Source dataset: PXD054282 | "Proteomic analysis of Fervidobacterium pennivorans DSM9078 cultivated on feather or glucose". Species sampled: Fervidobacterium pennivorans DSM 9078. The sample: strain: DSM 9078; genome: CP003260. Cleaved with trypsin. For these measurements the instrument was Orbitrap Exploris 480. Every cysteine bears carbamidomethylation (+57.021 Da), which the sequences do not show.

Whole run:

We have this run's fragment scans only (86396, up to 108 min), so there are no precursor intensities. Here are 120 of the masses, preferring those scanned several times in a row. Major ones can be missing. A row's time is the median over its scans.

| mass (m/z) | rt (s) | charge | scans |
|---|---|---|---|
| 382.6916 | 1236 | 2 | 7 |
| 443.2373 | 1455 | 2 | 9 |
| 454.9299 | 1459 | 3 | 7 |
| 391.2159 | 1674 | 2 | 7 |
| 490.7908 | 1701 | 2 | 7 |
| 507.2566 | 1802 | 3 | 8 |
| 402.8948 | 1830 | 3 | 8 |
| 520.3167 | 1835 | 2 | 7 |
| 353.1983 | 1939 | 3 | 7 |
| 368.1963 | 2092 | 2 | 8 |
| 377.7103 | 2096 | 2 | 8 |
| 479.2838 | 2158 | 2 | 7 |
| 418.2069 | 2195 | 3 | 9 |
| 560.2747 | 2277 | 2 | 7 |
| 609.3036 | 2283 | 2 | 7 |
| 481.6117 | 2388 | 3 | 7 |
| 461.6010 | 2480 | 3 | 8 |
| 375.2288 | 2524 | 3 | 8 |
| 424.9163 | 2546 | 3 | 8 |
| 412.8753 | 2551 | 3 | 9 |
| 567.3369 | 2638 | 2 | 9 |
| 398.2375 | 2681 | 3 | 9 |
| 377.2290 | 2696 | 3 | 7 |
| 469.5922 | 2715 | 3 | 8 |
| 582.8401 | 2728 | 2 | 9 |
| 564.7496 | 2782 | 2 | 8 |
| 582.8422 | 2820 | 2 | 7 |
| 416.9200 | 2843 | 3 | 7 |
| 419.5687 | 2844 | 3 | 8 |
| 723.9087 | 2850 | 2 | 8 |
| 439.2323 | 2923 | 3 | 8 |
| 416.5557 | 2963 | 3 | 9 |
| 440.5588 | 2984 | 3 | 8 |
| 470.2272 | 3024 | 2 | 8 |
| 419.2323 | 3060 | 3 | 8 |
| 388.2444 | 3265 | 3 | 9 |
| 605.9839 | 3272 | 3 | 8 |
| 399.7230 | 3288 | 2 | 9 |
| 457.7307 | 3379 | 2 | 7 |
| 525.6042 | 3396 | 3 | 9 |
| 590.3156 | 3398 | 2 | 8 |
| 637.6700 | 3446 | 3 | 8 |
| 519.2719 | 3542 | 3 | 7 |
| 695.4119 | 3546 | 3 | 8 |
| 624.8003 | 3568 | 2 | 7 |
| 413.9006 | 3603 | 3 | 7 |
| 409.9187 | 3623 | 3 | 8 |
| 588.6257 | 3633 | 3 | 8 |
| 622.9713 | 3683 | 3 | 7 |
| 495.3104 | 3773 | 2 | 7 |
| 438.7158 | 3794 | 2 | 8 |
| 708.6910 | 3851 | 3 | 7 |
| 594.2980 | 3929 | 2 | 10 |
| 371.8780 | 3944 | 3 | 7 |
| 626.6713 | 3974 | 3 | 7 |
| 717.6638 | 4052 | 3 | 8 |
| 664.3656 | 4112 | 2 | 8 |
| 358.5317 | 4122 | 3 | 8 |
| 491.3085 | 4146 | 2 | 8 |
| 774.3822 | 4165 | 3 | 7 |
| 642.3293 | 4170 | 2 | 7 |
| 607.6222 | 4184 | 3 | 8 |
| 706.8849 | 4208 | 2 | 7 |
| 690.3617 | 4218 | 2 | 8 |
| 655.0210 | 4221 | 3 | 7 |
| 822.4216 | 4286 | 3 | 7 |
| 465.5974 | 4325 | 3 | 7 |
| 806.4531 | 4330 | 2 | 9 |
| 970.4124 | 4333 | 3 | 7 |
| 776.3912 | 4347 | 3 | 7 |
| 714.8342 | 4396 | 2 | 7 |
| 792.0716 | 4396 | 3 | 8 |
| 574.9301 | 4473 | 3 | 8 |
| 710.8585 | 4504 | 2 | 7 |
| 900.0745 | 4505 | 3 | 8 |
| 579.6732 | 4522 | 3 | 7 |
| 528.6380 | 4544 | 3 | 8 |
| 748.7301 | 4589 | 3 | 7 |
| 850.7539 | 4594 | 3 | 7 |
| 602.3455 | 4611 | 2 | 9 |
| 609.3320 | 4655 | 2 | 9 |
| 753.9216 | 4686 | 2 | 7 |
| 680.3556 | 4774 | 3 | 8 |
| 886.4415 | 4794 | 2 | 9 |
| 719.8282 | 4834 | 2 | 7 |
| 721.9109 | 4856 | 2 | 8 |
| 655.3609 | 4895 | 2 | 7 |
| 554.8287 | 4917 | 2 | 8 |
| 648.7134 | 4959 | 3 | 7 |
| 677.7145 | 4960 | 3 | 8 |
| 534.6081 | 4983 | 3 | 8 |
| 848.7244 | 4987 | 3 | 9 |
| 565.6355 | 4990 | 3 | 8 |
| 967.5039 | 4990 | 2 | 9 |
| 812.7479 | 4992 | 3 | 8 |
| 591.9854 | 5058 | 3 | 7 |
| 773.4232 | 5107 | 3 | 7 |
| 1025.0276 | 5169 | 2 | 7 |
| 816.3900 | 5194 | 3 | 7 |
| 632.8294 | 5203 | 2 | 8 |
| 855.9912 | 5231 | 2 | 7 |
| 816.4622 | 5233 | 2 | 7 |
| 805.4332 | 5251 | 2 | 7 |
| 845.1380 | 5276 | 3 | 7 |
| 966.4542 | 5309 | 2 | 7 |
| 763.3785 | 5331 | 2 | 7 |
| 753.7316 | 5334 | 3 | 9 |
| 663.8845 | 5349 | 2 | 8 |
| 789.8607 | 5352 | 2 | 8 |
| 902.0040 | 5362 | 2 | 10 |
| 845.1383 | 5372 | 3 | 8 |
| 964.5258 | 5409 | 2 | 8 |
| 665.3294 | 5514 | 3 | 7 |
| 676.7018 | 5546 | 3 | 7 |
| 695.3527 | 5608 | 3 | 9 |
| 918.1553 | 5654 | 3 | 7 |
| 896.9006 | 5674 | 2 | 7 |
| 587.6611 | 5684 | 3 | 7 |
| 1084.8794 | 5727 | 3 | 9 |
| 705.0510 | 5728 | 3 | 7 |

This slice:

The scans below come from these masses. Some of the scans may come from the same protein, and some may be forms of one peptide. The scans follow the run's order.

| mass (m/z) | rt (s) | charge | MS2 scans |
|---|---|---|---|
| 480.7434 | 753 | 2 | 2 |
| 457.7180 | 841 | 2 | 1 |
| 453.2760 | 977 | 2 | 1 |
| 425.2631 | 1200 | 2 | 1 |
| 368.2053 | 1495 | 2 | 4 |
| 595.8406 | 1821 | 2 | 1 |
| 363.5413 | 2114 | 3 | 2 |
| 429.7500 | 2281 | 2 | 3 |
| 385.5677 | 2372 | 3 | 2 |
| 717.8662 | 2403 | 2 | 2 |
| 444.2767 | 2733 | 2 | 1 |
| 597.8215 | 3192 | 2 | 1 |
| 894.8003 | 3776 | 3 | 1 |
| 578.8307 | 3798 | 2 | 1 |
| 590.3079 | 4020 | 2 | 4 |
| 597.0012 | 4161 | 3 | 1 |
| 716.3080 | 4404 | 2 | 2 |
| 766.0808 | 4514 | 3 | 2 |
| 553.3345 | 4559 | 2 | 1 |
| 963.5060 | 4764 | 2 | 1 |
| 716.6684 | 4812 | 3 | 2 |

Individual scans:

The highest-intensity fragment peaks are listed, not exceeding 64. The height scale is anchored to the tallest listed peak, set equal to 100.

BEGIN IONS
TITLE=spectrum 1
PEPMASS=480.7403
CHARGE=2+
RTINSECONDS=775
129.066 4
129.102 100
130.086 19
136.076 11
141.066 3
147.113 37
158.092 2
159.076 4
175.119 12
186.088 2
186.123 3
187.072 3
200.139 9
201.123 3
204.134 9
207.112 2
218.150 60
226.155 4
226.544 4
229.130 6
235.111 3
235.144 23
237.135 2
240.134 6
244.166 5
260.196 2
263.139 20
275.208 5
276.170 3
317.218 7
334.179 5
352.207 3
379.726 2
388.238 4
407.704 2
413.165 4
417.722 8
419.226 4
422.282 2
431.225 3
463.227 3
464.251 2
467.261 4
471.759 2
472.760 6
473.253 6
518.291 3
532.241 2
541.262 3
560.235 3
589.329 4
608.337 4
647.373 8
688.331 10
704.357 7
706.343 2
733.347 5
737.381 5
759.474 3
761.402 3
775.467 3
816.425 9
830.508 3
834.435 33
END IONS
Matched peaks: 147.113 -> y1 +K, 218.150 -> y2 +A, 419.226 -> y4 +NS, 518.291 -> y5 +V, 589.329 -> y6 +A, 704.357 -> y7 +D, 129.066 -> b2 +AG, 129.102 -> y1-18, 130.086 -> y1-17, 200.139 -> y2-18, 201.123 -> y2-17, 407.704 -> y8-18^2, 229.130 -> a3
Putative peptide: AGQDAVNSAK
How sure: 0.99
Source protein: Signal recognition particle protein (ffh, H9UBY9)

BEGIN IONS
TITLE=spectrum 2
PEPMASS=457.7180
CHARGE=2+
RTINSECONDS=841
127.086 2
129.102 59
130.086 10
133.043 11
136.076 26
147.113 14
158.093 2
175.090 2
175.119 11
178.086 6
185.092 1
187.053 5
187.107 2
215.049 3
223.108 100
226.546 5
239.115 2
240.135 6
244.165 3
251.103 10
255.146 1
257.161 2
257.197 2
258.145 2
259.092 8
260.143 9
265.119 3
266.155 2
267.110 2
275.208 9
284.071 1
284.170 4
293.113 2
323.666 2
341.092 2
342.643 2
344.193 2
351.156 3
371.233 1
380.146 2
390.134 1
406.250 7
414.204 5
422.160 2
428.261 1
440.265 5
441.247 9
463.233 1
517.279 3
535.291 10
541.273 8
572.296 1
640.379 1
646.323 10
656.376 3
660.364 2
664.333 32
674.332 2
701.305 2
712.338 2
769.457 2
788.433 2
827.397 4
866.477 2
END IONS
Matched peaks: 147.113 -> y1 +K, 275.208 -> y2 +K, 406.250 -> y3 +M, 535.291 -> y4 +E, 664.333 -> y5 +E, 827.397 -> y6 +Y, 414.204 -> y6^2, 251.103 -> b2 +SY, 380.146 -> b3 +E, 129.102 -> y1-18, 130.086 -> y1-17, 257.197 -> y2-18, 517.279 -> y4-18, 646.323 -> y5-18, 323.666 -> y5-18^2, 223.108 -> a2, 259.092 -> internal EE, 260.143 -> internal MK, 265.119 -> internal YE-28, 293.113 -> internal YE, 390.134 -> internal EEM, 136.076 -> imm. Y
Putative peptide: SYEEMKK
How sure: 0.99
Source protein: Signal recognition particle protein (ffh, H9UBY9)

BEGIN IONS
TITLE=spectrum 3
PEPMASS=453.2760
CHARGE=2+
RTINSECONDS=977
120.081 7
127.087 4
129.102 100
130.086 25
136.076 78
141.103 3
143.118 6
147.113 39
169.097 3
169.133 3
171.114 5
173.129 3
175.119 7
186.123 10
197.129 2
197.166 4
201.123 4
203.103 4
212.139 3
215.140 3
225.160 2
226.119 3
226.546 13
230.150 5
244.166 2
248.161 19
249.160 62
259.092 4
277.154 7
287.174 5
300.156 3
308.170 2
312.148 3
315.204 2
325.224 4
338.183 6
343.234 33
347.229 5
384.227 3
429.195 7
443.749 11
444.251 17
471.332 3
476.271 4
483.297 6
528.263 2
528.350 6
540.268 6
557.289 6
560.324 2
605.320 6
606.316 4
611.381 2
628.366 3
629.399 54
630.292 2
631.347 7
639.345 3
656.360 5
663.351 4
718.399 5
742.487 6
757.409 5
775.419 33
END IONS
Matched peaks: 147.113 -> y1 +K, 343.234 -> y3 +PV, 471.332 -> y4 +K, 528.350 -> y5 +G, 629.399 -> y6 +T, 315.204 -> y6^2, 742.487 -> y7 +I, 277.154 -> b2 +YI, 129.102 -> y1-18, 130.086 -> y1-17, 325.224 -> y3-18, 611.381 -> y6-18, 249.160 -> a2, 169.133 -> internal PV-28, 197.129 -> internal PV, 215.140 -> internal IT, 287.174 -> internal TGK, 384.227 -> internal TGKP, 136.076 -> imm. Y
Putative peptide: YITGKPVK
How sure: 0.99
Source protein: Signal recognition particle protein (ffh, H9UBY9)
Likely co-fragmented peptide: KGIEEVTK, 2+, precursor 452.26. Ions: 186.123 -> b2, 248.161 -> y2, 347.229 -> y3, 476.271 -> y4, 656.360 -> b6, 718.399 -> y6, 757.409 -> b7, 775.419 -> y7

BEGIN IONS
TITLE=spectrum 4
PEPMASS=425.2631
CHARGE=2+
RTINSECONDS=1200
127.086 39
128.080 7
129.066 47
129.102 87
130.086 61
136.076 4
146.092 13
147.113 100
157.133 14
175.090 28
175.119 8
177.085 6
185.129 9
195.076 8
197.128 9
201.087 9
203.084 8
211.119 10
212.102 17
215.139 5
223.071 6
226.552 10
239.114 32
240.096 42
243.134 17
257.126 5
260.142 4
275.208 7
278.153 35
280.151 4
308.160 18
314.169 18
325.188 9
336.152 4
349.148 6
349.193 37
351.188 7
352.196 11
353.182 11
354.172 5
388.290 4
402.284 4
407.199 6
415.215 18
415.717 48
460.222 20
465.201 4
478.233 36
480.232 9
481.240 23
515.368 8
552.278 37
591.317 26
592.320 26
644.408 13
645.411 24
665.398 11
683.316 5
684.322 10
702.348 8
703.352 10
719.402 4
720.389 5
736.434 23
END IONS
Matched peaks: 147.113 -> y1 +K, 275.208 -> y2 +K, 388.290 -> y3 +L, 665.398 -> y5 +NY, 736.434 -> y6 +A, 185.129 -> b2 +IA, 129.102 -> y1-18, 130.086 -> y1-17, 719.402 -> y6-17, 157.133 -> a2, 349.148 -> internal ANY, 136.076 -> imm. Y
Putative peptide: IANYLKK
How sure: 0.98
Source protein: Signal recognition particle protein (ffh, H9UBY9)

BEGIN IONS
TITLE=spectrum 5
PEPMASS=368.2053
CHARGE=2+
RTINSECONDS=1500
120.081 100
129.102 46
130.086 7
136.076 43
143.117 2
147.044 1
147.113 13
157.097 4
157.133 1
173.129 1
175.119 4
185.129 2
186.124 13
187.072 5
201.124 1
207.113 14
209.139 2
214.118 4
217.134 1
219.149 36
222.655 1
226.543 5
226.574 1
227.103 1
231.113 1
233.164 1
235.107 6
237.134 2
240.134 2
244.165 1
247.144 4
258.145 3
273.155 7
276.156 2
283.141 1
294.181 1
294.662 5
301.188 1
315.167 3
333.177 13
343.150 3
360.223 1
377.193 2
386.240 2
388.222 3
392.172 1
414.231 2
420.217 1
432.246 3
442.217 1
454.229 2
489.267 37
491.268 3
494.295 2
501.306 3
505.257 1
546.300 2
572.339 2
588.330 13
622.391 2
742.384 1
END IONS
Matched peaks: 147.113 -> y1 +K, 276.156 -> y2 +E, 333.177 -> y3 +G, 432.246 -> y4 +V, 489.267 -> y5 +G, 588.330 -> y6 +V, 247.144 -> b2 +FV, 129.102 -> y1-18, 130.086 -> y1-17, 258.145 -> y2-18, 315.167 -> y3-18, 414.231 -> y4-18, 219.149 -> a2, 157.097 -> internal VG, 187.072 -> internal GE, 214.118 -> internal GVG, 120.081 -> imm. F
Putative peptide: FVGVGEK
How sure: 0.99
Source protein: Signal recognition particle protein (ffh, H9UBY9)

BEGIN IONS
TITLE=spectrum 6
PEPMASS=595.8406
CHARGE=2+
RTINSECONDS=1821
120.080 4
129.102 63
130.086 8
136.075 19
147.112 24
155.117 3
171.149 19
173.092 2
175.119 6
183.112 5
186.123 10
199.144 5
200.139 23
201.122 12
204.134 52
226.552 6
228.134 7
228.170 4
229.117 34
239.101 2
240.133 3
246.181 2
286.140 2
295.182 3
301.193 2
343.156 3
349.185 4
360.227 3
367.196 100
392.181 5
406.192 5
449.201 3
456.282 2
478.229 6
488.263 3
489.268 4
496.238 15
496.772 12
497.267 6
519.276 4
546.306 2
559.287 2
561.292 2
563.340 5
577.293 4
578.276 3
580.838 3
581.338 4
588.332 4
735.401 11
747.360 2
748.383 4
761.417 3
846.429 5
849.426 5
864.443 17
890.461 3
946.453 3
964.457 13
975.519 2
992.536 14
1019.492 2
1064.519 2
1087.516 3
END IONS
Matched peaks: 147.112 -> y1 +K, 246.181 -> y2 +V, 360.227 -> y3 +N, 489.268 -> y4 +E, 588.332 -> y5 +V, 735.401 -> y6 +F, 864.443 -> y7 +E, 992.536 -> y8 +K, 496.772 -> y8^2, 546.306 -> y9^2 +V, 199.144 -> b2 +VV, 456.282 -> b4 +KE, 129.102 -> y1-18, 130.086 -> y1-17, 228.170 -> y2-18, 846.429 -> y7-18, 975.519 -> y8-17, 488.263 -> y8-17^2, 171.149 -> a2, 120.080 -> imm. F
Putative peptide: VVKEFVENVK
How sure: 0.99
Source protein: Signal recognition particle protein (ffh, H9UBY9)
Likely co-fragmented peptide: NLDTTQLSDGK, 2+, precursor 596.29. Ions: 204.134 -> y2, 228.134 -> b2, 406.192 -> y4, 519.276 -> y5, 748.383 -> y7, 849.426 -> y8, 964.457 -> y9

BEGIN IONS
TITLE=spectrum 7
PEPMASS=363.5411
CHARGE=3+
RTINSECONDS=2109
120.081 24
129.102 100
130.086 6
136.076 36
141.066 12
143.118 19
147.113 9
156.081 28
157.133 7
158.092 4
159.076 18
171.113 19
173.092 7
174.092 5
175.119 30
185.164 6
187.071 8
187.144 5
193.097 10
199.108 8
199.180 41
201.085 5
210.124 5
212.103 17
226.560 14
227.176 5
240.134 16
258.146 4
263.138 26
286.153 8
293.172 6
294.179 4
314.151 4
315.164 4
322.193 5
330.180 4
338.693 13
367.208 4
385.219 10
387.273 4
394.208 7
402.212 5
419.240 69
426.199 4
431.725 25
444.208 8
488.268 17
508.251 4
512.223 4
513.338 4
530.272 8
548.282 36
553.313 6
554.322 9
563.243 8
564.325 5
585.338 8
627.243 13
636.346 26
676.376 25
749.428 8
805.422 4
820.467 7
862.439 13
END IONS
Matched peaks: 175.119 -> y1 +R, 419.240 -> y3 +PF, 210.124 -> y3^2, 548.282 -> y4 +E, 676.376 -> y5 +K, 338.693 -> y5^2, 805.422 -> y6 +E, 862.439 -> y7 +G, 431.725 -> y7^2, 488.268 -> y8^2 +L, 227.176 -> b2 +LL, 158.092 -> y1-17, 402.212 -> y3-17, 530.272 -> y4-18, 330.180 -> y5-17^2, 394.208 -> y6-18^2, 749.428 -> b7-18, 199.180 -> a2, 315.164 -> internal GEK, 444.208 -> internal GEKE, 120.081 -> imm. F
Putative peptide: LLGEKEPFR
How sure: 0.99
Source protein: Signal recognition particle protein (ffh, H9UBY9)

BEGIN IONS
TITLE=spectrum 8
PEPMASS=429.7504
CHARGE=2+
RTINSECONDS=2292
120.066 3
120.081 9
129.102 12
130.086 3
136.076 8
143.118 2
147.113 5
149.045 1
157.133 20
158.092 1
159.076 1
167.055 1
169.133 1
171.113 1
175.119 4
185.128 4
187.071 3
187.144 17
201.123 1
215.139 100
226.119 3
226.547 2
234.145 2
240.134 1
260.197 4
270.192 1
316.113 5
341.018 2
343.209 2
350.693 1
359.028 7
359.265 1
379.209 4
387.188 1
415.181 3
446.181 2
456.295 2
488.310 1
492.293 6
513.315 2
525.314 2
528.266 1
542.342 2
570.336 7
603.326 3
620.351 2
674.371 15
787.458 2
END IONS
Matched peaks: 147.113 -> y1 +K, 260.197 -> y2 +L, 359.265 -> y3 +V, 488.310 -> y4 +E, 674.371 -> y6 +GE, 787.458 -> y7 +L, 185.128 -> b2 +AL, 129.102 -> y1-18, 130.086 -> y1-17, 157.133 -> a2
Putative peptide: ALGEEVLK
How sure: 0.99
Source protein: Signal recognition particle protein (ffh, H9UBY9)

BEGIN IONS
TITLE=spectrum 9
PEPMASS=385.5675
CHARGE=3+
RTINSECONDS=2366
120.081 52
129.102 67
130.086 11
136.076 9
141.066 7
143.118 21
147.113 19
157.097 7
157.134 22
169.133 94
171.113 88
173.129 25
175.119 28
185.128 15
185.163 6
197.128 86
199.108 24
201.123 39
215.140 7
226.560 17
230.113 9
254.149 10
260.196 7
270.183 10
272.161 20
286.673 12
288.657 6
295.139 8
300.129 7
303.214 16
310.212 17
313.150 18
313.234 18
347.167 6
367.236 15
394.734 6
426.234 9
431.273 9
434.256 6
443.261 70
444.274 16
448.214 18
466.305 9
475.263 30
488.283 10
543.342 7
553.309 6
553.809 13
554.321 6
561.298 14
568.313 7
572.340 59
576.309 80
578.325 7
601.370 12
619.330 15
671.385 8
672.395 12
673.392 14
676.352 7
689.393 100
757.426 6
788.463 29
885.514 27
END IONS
Matched peaks: 147.113 -> y1 +K, 303.214 -> y2 +R, 475.263 -> y4 +GD, 576.309 -> y5 +T, 288.657 -> y5^2, 689.393 -> y6 +I, 788.463 -> y7 +V, 394.734 -> y7^2, 885.514 -> y8 +P, 443.261 -> y8^2, 171.113 -> b2 +IG, 270.183 -> b3 +V, 367.236 -> b4 +P, 466.305 -> b5 +V, 129.102 -> y1-18, 130.086 -> y1-17, 671.385 -> y6-18, 434.256 -> y8-18^2, 143.118 -> a2, 254.149 -> internal GVP, 272.161 -> internal ITG, 310.212 -> internal PVI
Putative peptide: IGVPVITGDRK
How sure: 0.99
Source protein: Signal recognition particle protein (ffh, H9UBY9)

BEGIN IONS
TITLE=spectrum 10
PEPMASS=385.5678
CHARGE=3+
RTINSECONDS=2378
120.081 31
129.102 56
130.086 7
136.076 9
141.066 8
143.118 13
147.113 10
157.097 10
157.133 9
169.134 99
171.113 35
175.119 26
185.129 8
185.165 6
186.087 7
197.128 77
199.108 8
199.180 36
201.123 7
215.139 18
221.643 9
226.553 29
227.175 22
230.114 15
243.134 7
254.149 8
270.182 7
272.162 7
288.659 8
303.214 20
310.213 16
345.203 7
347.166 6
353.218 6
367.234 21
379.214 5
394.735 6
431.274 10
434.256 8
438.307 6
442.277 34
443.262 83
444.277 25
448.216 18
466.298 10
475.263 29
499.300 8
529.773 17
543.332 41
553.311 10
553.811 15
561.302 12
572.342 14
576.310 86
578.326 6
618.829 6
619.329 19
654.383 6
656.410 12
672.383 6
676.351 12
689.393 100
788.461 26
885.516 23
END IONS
The same precursor as scan 9 and at about the same time. The peaks in common include that scan's y4, y5, y5^2, y6, y7, y7^2, y8 and y8^2.
Matched peaks: 147.113 -> y1 +K, 303.214 -> y2 +R, 475.263 -> y4 +GD, 576.310 -> y5 +T, 288.659 -> y5^2, 689.393 -> y6 +I, 345.203 -> y6^2, 788.461 -> y7 +V, 394.735 -> y7^2, 885.516 -> y8 +P, 443.262 -> y8^2, 171.113 -> b2 +IG, 270.182 -> b3 +V, 367.234 -> b4 +P, 466.298 -> b5 +V, 129.102 -> y1-18, 130.086 -> y1-17, 434.256 -> y8-18^2, 143.118 -> a2, 438.307 -> a5, 254.149 -> internal GVP, 272.162 -> internal ITG, 310.213 -> internal PVI, 353.218 -> internal GVPV
Putative peptide: IGVPVITGDRK
How sure: 0.99
Source protein: Signal recognition particle protein (ffh, H9UBY9)

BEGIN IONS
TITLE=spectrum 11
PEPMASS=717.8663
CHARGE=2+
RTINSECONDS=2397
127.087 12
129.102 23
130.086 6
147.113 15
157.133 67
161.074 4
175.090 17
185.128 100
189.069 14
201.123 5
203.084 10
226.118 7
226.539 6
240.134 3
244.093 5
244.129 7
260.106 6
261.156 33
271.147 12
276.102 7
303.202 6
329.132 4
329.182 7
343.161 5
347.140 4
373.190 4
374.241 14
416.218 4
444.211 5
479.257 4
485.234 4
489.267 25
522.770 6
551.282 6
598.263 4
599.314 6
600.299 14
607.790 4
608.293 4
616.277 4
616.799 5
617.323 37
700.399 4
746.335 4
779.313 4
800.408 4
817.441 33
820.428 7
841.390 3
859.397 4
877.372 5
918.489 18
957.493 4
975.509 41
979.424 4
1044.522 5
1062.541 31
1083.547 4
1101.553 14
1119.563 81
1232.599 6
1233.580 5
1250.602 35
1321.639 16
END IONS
Matched peaks: 147.113 -> y1 +K, 261.156 -> y2 +N, 374.241 -> y3 +I, 489.267 -> y4 +D, 617.323 -> y5 +Q, 817.441 -> y7 +TV, 918.489 -> y8 +T, 975.509 -> y9 +G, 1062.541 -> y10 +S, 1119.563 -> y11 +G, 1250.602 -> y12 +M, 1321.639 -> y13 +A, 185.128 -> b2 +IA, 373.190 -> b4 +MG, 129.102 -> y1-18, 130.086 -> y1-17, 244.129 -> y2-17, 599.314 -> y5-18, 600.299 -> y5-17, 957.493 -> y9-18, 479.257 -> y9-18^2, 1044.522 -> y10-18, 522.770 -> y10-18^2, 1101.553 -> y11-18, 551.282 -> y11-18^2, 1232.599 -> y12-18, 1233.580 -> y12-17, 616.799 -> y12-18^2, 157.133 -> a2, 161.074 -> internal MG-28, 175.090 -> internal AM-28, 189.069 -> internal MG, 201.123 -> internal TV, 203.084 -> internal AM, 244.093 -> internal QD, 260.106 -> internal AMG, 276.102 -> internal MGS, 329.182 -> internal TVQ, 343.161 -> internal VQD, 347.140 -> internal AMGS, 444.211 -> internal TVQD
Putative peptide: IAMGSGTTVQDINK
How sure: 0.99
Source protein: Signal recognition particle protein (ffh, H9UBY9)

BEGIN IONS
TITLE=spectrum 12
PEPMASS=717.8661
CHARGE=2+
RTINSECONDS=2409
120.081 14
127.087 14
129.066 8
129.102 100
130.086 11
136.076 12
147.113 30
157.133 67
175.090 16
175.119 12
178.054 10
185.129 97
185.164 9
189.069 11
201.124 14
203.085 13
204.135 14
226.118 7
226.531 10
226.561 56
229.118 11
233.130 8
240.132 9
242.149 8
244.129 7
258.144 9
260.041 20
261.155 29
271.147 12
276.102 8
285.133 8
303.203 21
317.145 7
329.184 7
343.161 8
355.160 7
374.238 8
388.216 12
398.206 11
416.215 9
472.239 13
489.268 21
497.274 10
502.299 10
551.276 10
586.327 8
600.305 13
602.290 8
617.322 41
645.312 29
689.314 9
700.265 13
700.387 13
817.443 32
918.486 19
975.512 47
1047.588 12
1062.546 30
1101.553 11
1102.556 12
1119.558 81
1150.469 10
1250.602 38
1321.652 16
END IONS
The same precursor as scan 11 and at about the same time. Recurring here: that scan's y5, y7, y8, y9, y10, y11, y12 and y13.
Matched peaks: 147.113 -> y1 +K, 261.155 -> y2 +N, 374.238 -> y3 +I, 489.268 -> y4 +D, 617.322 -> y5 +Q, 817.443 -> y7 +TV, 918.486 -> y8 +T, 975.512 -> y9 +G, 1062.546 -> y10 +S, 1119.558 -> y11 +G, 1250.602 -> y12 +M, 1321.652 -> y13 +A, 185.129 -> b2 +IA, 129.102 -> y1-18, 130.086 -> y1-17, 244.129 -> y2-17, 472.239 -> y4-17, 600.305 -> y5-17, 1101.553 -> y11-18, 551.276 -> y11-18^2, 157.133 -> a2, 175.090 -> internal AM-28, 189.069 -> internal MG, 201.124 -> internal TV, 203.085 -> internal AM, 229.118 -> internal DI, 276.102 -> internal MGS, 329.184 -> internal TVQ, 343.161 -> internal VQD, 1102.556 -> y11-18 isotope
Putative peptide: IAMGSGTTVQDINK
How sure: 0.99
Source protein: Signal recognition particle protein (ffh, H9UBY9)

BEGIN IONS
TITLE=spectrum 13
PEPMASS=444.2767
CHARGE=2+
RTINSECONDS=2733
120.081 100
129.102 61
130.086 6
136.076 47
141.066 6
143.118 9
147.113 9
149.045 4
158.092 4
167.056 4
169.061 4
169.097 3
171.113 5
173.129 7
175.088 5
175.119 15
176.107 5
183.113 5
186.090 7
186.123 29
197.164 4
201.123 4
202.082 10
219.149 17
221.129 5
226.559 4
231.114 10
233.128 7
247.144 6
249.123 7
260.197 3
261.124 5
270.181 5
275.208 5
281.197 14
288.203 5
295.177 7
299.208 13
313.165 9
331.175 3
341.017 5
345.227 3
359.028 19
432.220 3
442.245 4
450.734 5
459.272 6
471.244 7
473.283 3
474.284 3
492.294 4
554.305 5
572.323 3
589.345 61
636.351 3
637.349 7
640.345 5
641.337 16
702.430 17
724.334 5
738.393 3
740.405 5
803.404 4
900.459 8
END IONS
Matched peaks: 175.119 -> y1 +R, 288.203 -> y2 +L, 345.227 -> y3 +G, 492.294 -> y4 +F, 589.345 -> y5 +P, 295.177 -> y5^2, 702.430 -> y6 +L, 186.123 -> b2 +GK, 299.208 -> b3 +L, 158.092 -> y1-17, 474.284 -> y4-18, 572.323 -> y5-17, 169.097 -> b2-17, 281.197 -> b3-18, 143.118 -> internal GL-28, 171.113 -> internal GL, 120.081 -> imm. F
Putative peptide: GKLPFGLR
How sure: 0.99
Source protein: Signal recognition particle protein (ffh, H9UBY9)

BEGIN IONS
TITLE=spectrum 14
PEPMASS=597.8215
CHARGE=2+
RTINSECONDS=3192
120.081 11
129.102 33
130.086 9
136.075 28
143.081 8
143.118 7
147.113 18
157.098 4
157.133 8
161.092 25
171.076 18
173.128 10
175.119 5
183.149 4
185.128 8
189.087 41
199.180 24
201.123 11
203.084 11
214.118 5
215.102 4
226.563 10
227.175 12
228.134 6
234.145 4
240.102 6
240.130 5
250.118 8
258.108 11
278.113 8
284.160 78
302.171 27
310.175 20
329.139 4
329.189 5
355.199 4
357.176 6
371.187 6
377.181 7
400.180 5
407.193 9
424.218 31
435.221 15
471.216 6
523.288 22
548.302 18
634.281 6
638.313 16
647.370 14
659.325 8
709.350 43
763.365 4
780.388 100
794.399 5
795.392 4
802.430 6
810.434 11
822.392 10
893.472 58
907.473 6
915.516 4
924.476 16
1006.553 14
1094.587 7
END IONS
Matched peaks: 147.113 -> y1 +K, 310.175 -> y2 +Y, 424.218 -> y3 +N, 523.288 -> y4 +V, 638.313 -> y5 +D, 709.350 -> y6 +A, 780.388 -> y7 +A, 893.472 -> y8 +L, 1006.553 -> y9 +L, 189.087 -> b2 +TS, 302.171 -> b3 +L, 129.102 -> y1-18, 130.086 -> y1-17, 407.193 -> y3-17, 763.365 -> y7-17, 171.076 -> b2-18, 284.160 -> b3-18, 161.092 -> a2, 143.081 -> internal AA, 157.133 -> internal LA-28, 173.128 -> internal SL-28, 185.128 -> internal LA, 199.180 -> internal LL-28, 201.123 -> internal SL, 214.118 -> internal VN, 215.102 -> internal DV, 227.175 -> internal LL, 250.118 -> internal NY-28, 258.108 -> internal AAD, 278.113 -> internal NY, 357.176 -> internal AADV, 377.181 -> internal VNY, 400.180 -> internal ADVN, 136.075 -> imm. Y
Putative peptide: TSLLAADVNYK
How sure: 0.99
Source protein: Signal recognition particle protein (ffh, H9UBY9)
Likely co-fragmented peptide: VGINYVLSNSK, 2+, precursor 597.33. Ions: 157.098 -> b2, 234.145 -> y2, 435.221 -> y4, 548.302 -> y5, 647.370 -> y6, 810.434 -> y7, 924.476 -> y8, 1094.587 -> y10

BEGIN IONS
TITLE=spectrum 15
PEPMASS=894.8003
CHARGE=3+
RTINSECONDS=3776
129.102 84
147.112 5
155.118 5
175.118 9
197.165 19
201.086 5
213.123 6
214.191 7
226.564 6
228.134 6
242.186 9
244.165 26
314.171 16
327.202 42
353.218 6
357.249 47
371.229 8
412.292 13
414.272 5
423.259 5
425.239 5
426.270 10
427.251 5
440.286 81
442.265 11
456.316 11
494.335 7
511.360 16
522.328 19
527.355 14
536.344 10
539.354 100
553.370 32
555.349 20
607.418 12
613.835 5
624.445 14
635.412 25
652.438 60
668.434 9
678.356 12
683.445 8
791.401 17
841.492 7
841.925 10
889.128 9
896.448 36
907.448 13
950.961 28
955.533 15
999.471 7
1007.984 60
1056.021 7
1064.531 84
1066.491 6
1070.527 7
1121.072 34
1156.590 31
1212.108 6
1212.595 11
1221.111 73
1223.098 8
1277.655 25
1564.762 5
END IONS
Matched peaks: 175.118 -> y1 +R, 841.492 -> y8, 955.533 -> y9 +N, 613.835 -> y11^2 +RD, 678.356 -> y12^2 +E, 791.401 -> y14^2 +PE, 841.925 -> y15^2 +T, 907.448 -> y16^2 +M, 950.961 -> y17^2 +S, 1007.984 -> y18^2 +N, 1064.531 -> y19^2 +I, 1121.072 -> y20^2 +I, 1156.590 -> y21^2 +A, 1221.111 -> y22^2 +E, 1277.655 -> y23^2 +I, 242.186 -> b2 +KI, 371.229 -> b3 +E, 442.265 -> b4 +A, 555.349 -> b5 +I, 668.434 -> b6 +I, 1564.762 -> y14-17, 999.471 -> y18-17^2, 1056.021 -> y19-17^2, 1212.108 -> y22-18^2, 1212.595 -> y22-17^2, 353.218 -> b3-18, 425.239 -> b4-17, 213.123 -> b4-17^2, 214.191 -> a2, 414.272 -> a4, 527.355 -> a5, 889.128 -> p-17^3, 201.086 -> internal EA, 228.134 -> internal IN, 314.171 -> internal IEA
Putative peptide: KIEAIINSMTPEERDNPAILNASR
How sure: 0.99
Source protein: Signal recognition particle protein (ffh, H9UBY9)

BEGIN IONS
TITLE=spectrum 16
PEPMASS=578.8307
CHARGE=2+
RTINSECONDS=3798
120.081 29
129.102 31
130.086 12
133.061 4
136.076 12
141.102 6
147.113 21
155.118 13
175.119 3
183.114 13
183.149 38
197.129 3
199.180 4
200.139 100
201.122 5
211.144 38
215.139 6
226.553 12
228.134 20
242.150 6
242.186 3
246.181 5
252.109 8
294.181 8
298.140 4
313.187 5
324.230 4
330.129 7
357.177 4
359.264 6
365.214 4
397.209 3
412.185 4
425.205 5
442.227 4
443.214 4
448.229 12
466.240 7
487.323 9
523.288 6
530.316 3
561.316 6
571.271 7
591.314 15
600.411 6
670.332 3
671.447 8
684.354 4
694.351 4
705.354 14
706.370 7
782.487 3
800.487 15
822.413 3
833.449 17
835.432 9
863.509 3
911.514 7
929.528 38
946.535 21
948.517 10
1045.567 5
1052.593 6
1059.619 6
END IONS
Matched peaks: 147.113 -> y1 +K, 246.181 -> y2 +V, 359.264 -> y3 +I, 487.323 -> y4 +Q, 600.411 -> y5 +I, 671.447 -> y6 +A, 800.487 -> y7 +E, 929.528 -> y8 +E, 228.134 -> b2 +NI, 357.177 -> b3 +E, 129.102 -> y1-18, 130.086 -> y1-17, 911.514 -> y8-18, 200.139 -> a2, 313.187 -> internal AIQ, 330.129 -> internal EEA, 442.227 -> internal EAIQ, 443.214 -> internal IEEA
Putative peptide: NIEEAIQIVK
How sure: 0.99
Source protein: Signal recognition particle protein (ffh, H9UBY9)

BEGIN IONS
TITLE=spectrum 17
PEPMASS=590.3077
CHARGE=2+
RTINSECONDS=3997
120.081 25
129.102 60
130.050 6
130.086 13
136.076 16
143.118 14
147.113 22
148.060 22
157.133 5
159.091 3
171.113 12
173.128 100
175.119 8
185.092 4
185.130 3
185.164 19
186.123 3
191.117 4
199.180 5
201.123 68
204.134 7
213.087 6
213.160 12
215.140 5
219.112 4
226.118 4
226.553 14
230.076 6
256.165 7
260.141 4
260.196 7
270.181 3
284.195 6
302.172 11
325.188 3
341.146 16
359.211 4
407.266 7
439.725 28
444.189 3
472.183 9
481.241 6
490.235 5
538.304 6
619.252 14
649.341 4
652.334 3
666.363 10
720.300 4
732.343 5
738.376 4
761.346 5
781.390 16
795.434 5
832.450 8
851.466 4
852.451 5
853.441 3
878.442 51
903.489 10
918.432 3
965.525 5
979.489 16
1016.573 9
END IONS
Matched peaks: 147.113 -> y1 +K, 260.196 -> y2 +I, 407.266 -> y3 +F, 538.304 -> y4 +M, 666.363 -> y5 +Q, 781.390 -> y6 +D, 878.442 -> y7 +P, 439.725 -> y7^2, 979.489 -> y8 +T, 201.123 -> b2 +SL, 302.172 -> b3 +T, 129.102 -> y1-18, 130.086 -> y1-17, 649.341 -> y5-17, 481.241 -> y8-18^2, 173.128 -> a2, 185.092 -> internal PD-28, 213.087 -> internal PD, 215.140 -> internal LT, 341.146 -> internal PDQ, 472.183 -> internal PDQM, 619.252 -> internal PDQMF, 732.343 -> internal PDQMFI, 120.081 -> imm. F
Putative peptide: SLTPDQMFIK
How sure: 0.99
Source protein: Signal recognition particle protein (ffh, H9UBY9)
Likely co-fragmented peptide: MKVLGLILAGGKSDALGK, 3+, precursor 591.02. Ions: 204.134 -> y2, 260.141 -> b2, 359.211 -> b3, 832.450 -> y9, 903.489 -> y10, 1016.573 -> y11

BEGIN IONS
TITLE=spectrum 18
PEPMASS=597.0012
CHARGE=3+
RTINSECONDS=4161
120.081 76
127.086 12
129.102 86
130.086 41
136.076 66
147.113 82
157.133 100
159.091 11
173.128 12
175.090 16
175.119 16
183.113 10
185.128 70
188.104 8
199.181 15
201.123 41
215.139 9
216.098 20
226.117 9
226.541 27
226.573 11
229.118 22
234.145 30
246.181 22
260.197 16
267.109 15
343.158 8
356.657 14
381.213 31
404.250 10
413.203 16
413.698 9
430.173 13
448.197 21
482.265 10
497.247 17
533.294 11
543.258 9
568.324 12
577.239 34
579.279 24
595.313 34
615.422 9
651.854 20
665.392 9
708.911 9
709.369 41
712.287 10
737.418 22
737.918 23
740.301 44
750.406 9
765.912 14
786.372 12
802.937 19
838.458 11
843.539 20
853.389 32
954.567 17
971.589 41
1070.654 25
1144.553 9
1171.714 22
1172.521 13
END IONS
Compared with scan 11, this peptide measures about 354.26 Da heavier. Shared peaks include scan 11's b2 and y1. Shifted by that mass: that scan's y2 to 615.422 (y5 here), y4 to 843.539 (y7 here), y5 to 971.589 (y8 here), y7 to 1171.714 (y10 here).
Matched peaks: 147.113 -> y1 +K, 260.197 -> y2 +L, 615.422 -> y5 +NKL, 843.539 -> y7 +DI, 971.589 -> y8 +Q, 1070.654 -> y9 +V, 1171.714 -> y10 +T, 665.392 -> y12^2 +GT, 708.911 -> y13^2 +S, 737.418 -> y14^2 +G, 802.937 -> y15^2 +M, 838.458 -> y16^2 +A, 185.128 -> b2 +IA, 129.102 -> y1-18, 130.086 -> y1-17, 954.567 -> y8-17, 157.133 -> a2, 737.918 -> y14^2 isotope
Putative peptide: IAMGSGTTVQDINKLLK
How sure: 0.99
Source protein: Signal recognition particle protein (ffh, H9UBY9)

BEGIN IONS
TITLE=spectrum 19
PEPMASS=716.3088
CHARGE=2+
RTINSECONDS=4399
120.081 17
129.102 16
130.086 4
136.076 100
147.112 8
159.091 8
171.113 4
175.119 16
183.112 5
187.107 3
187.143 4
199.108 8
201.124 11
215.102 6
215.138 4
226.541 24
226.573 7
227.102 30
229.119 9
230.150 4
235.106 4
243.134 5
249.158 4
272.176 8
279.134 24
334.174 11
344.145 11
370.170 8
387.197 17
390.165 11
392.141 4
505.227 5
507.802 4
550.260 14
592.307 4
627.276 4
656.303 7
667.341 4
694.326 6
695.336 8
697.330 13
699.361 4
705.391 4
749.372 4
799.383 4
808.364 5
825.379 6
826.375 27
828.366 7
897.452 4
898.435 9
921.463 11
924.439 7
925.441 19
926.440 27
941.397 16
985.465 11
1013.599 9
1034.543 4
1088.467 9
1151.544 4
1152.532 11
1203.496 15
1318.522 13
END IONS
Matched peaks: 175.119 -> y1 +R, 387.197 -> y3 +PD, 550.260 -> y4 +Y, 697.330 -> y5 +F, 826.375 -> y6 +E, 941.397 -> y7 +D, 1088.467 -> y8 +F, 1203.496 -> y9 +D, 1318.522 -> y10 +D, 229.119 -> b2 +ID, 344.145 -> b3 +D, 370.170 -> y3-17, 808.364 -> y6-18, 201.124 -> a2, 120.081 -> imm. F, 136.076 -> imm. Y
Putative peptide: IDDFDEFYPDR
How sure: 0.99
Source protein: Signal recognition particle protein (ffh, H9UBY9)
Likely co-fragmented peptide: LGYLSEIAQM[Oxidation]YK, 2+, precursor 716.36. Ions: 147.112 -> y1, 171.113 -> b2, 334.174 -> b3, 656.303 -> y5, 898.435 -> y7, 985.465 -> y8

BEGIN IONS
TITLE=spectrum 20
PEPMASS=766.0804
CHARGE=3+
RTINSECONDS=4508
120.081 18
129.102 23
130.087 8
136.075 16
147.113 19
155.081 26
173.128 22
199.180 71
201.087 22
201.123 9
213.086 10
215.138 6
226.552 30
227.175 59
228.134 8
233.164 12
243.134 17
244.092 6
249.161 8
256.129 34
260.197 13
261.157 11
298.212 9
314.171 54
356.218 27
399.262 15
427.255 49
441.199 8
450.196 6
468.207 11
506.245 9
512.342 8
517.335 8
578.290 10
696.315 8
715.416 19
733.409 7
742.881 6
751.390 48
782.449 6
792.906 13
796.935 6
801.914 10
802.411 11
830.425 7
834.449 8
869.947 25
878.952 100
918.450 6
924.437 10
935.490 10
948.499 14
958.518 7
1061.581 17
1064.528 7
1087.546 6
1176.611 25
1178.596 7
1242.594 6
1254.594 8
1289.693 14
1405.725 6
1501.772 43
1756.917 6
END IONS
Matched peaks: 147.113 -> y1 +K, 260.197 -> y2 +L, 517.335 -> y4 +KE, 733.409 -> y6 +SE, 834.449 -> y7 +T, 948.499 -> y8 +N, 1061.581 -> y9 +L, 1176.611 -> y10 +D, 1289.693 -> y11 +I, 1501.772 -> y13 +PD, 751.390 -> y13^2, 801.914 -> y14^2 +T, 830.425 -> y15^2 +G, 878.952 -> y16^2 +P, 935.490 -> y17^2 +L, 227.175 -> b2 +IL, 356.218 -> b3 +E, 427.255 -> b4 +A, 129.102 -> y1-18, 130.087 -> y1-17, 742.881 -> y13-17^2, 792.906 -> y14-18^2, 869.947 -> y16-18^2, 199.180 -> a2, 399.262 -> a4, 155.081 -> internal PG, 201.087 -> internal EA, 213.086 -> internal PD, 215.138 -> internal LE-28, 228.134 -> internal LN, 243.134 -> internal LE, 256.129 -> internal PGT, 314.171 -> internal LEA, 441.199 -> internal PDID, 468.207 -> internal PGTPD, 802.411 -> y14^2 isotope
Putative peptide: ILEALPGTPDIDLNTSEKELK
How sure: 0.99
Source protein: Signal recognition particle protein (ffh, H9UBY9)

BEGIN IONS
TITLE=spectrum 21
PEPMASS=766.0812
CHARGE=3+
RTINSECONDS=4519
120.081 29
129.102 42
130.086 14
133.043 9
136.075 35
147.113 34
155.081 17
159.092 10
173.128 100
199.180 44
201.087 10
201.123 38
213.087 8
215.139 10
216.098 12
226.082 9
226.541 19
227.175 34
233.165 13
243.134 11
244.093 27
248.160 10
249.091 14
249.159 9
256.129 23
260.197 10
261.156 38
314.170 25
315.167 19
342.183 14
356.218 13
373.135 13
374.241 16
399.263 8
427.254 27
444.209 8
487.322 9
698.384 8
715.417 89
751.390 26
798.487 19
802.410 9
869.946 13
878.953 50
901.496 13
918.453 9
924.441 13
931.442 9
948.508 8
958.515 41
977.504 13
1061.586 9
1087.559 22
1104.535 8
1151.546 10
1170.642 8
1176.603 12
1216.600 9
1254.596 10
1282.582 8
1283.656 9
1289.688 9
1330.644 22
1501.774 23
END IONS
The same precursor as scan 20 and at about the same time. The peaks in common include that scan's y2, y8, y9, y10, y11, y13, y13^2 and y16^2.
Matched peaks: 147.113 -> y1 +K, 260.197 -> y2 +L, 948.508 -> y8, 1061.586 -> y9 +L, 1176.603 -> y10 +D, 1289.688 -> y11 +I, 1501.774 -> y13 +PD, 751.390 -> y13^2, 878.953 -> y16^2 +PGT, 227.175 -> b2 +IL, 356.218 -> b3 +E, 427.254 -> b4 +A, 129.102 -> y1-18, 130.086 -> y1-17, 869.946 -> y16-18^2, 199.180 -> a2, 399.263 -> a4, 256.129 -> internal PGT, 314.170 -> internal LEA, 444.209 -> internal DLNT
Putative peptide: ILEALPGTPDIDLNTSEKELK
How sure: 0.99
Source protein: Signal recognition particle protein (ffh, H9UBY9)

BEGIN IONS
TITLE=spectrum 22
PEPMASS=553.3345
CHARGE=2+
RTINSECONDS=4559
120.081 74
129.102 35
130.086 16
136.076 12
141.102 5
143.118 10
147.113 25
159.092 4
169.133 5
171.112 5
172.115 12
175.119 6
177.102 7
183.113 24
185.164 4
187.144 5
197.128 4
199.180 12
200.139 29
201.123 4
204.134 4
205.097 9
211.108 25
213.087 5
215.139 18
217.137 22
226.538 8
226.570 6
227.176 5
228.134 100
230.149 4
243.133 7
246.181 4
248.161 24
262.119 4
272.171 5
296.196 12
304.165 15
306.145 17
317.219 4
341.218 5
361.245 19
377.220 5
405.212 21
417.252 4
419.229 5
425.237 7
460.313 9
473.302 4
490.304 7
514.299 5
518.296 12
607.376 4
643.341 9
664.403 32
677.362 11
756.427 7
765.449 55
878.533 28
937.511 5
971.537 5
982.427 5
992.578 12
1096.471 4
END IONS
Matched peaks: 147.113 -> y1 +K, 248.161 -> y2 +T, 361.245 -> y3 +I, 460.313 -> y4 +V, 607.376 -> y5 +F, 664.403 -> y6 +G, 765.449 -> y7 +T, 878.533 -> y8 +I, 992.578 -> y9 +N, 228.134 -> b2 +LN, 341.218 -> b3 +I, 129.102 -> y1-18, 130.086 -> y1-17, 230.149 -> y2-18, 211.108 -> b2-17, 425.237 -> b4-17, 200.139 -> a2, 177.102 -> internal GF-28, 187.144 -> internal IT-28, 197.128 -> internal IT-18, 205.097 -> internal GF, 215.139 -> internal IT, 304.165 -> internal GFV, 306.145 -> internal TGF, 405.212 -> internal TGFV, 417.252 -> internal GFVI, 419.229 -> internal ITGF, 120.081 -> imm. F
Putative peptide: LNITGFVITK
How sure: 0.99
Source protein: Signal recognition particle protein (ffh, H9UBY9)

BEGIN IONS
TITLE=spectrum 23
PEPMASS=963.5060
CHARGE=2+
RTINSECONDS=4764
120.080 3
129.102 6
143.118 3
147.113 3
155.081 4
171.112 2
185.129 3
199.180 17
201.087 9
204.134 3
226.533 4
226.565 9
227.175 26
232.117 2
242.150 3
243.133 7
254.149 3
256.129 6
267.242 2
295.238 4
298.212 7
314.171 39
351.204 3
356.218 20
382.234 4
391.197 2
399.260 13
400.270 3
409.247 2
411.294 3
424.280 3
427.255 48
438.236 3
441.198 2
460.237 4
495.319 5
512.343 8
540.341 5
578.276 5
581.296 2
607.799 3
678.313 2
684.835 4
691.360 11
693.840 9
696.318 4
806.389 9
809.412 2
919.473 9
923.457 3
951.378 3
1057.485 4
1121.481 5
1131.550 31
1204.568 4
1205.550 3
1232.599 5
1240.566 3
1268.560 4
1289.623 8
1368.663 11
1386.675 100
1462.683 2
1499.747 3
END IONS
Against scan 20, the neutral mass is about 370.22 Da lighter. The peaks in common include scan 20's b2, b3, b4 and y1. Shifted by that mass: that scan's y8 to 578.276 (y5 here), y9 to 691.360 (y6 here), y10 to 806.389 (y7 here), y11 to 919.473 (y8 here), y13 to 1131.550 (y10 here).
Matched peaks: 147.113 -> y1 +K, 578.276 -> y5, 691.360 -> y6 +L, 806.389 -> y7 +D, 919.473 -> y8 +I, 1131.550 -> y10 +PD, 1232.599 -> y11 +T, 1289.623 -> y12 +G, 1386.675 -> y13 +P, 693.840 -> y13^2, 1499.747 -> y14 +L, 227.175 -> b2 +IL, 356.218 -> b3 +E, 427.255 -> b4 +A, 540.341 -> b5 +L, 129.102 -> y1-18, 607.799 -> y11-18^2, 1368.663 -> y13-18, 684.835 -> y13-18^2, 409.247 -> b4-18, 199.180 -> a2, 399.260 -> a4, 512.343 -> a5, 155.081 -> internal PG, 185.129 -> internal AL, 201.087 -> internal EA, 243.133 -> internal LE, 256.129 -> internal PGT, 314.171 -> internal LEA, 441.198 -> internal PDID, 581.296 -> internal PGTPDI
Putative peptide: ILEALPGTPDIDLNTSEK
How sure: 0.99
Source protein: Signal recognition particle protein (ffh, H9UBY9)

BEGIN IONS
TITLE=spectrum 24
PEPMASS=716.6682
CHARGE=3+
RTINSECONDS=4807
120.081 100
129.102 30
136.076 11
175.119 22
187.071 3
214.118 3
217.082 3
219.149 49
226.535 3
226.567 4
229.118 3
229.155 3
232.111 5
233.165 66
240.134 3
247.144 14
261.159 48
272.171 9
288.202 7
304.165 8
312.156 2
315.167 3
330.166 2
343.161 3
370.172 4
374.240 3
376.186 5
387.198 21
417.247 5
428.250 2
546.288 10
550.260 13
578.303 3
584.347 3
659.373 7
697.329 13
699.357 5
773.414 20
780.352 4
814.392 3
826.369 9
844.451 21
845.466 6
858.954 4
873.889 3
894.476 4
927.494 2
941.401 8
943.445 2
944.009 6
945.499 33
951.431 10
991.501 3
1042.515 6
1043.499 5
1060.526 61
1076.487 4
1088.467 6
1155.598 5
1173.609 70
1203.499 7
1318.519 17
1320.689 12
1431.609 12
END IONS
Compared with scan 19, the neutral mass is about 716.38 Da heavier. Recurring here: that scan's y3, y4, y5, y6, y7, y8, y9 and y10. Shifted by that mass: that scan's b2 to 945.499 (b9 here), b3 to 1060.526 (b10 here).
Matched peaks: 175.119 -> y1 +R, 387.198 -> y3 +PD, 550.260 -> y4 +Y, 697.329 -> y5 +F, 826.369 -> y6 +E, 941.401 -> y7 +D, 1088.467 -> y8 +F, 1203.499 -> y9 +D, 1318.519 -> y10 +D, 1431.609 -> y11 +I, 780.352 -> y12^2 +K, 951.431 -> y16^2, 247.144 -> b2 +FV, 304.165 -> b3 +G, 945.499 -> b9, 1060.526 -> b10 +D, 370.172 -> y3-17, 927.494 -> b9-18, 1042.515 -> b10-18, 1043.499 -> b10-17, 219.149 -> a2, 187.071 -> internal GE, 214.118 -> internal GVG, 229.118 -> internal ID, 315.167 -> internal GEK, 343.161 -> internal GVGE, 428.250 -> internal GEKI, 120.081 -> imm. F, 136.076 -> imm. Y
Putative peptide: FVGVGEKIDDFDEFYPDR
How sure: 0.99
Source protein: Signal recognition particle protein (ffh, H9UBY9)
Likely co-fragmented peptide: IFLDTANLEEIR, 2+, precursor 717.38. Ions: 261.159 -> b2, 288.202 -> y2, 374.240 -> b3, 417.247 -> y3, 546.288 -> y4, 659.373 -> y5, 773.414 -> y6, 844.451 -> y7, 1173.609 -> y10

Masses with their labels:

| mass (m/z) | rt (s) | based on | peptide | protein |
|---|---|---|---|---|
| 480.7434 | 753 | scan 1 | AGQDAVNSAK | ffh |
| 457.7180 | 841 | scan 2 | SYEEMKK | ffh |
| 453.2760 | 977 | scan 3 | YITGKPVK | ffh |
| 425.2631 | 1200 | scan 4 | IANYLKK | ffh |
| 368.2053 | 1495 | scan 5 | FVGVGEK | ffh |
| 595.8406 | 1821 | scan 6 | VVKEFVENVK | ffh |
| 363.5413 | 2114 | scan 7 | LLGEKEPFR | ffh |
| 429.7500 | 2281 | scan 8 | ALGEEVLK | ffh |
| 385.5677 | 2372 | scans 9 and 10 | IGVPVITGDRK | ffh |
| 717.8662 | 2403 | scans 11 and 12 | IAMGSGTTVQDINK | ffh |
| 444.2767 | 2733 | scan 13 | GKLPFGLR | ffh |
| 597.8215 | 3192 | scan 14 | TSLLAADVNYK | ffh |
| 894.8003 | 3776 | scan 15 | KIEAIINSMTPEERDNPAILNASR | ffh |
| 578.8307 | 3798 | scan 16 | NIEEAIQIVK | ffh |
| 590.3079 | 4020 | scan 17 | SLTPDQMFIK | ffh |
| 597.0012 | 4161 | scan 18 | IAMGSGTTVQDINKLLK | ffh |
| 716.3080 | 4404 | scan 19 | IDDFDEFYPDR | ffh |
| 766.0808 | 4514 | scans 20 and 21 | ILEALPGTPDIDLNTSEKELK | ffh |
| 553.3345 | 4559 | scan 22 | LNITGFVITK | ffh |
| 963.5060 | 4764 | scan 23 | ILEALPGTPDIDLNTSEK | ffh |
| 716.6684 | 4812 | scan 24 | FVGVGEKIDDFDEFYPDR | ffh |

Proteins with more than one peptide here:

- Scans 1, 2, 3, 4, 5, 6, 7, 8, 9, 10, 11, 12, 13, 14, 15, 16, 17, 18, 19, 20, 21, 22, 23 and 24: 21 peptides of Signal recognition particle protein (ffh, H9UBY9). These scans cover residues 26-56, 59-76, 85-93, 118-124, 152-162, 221-230, 236-245, 260-285, 344-388, 392-415 and 423-430 of its 434 residues.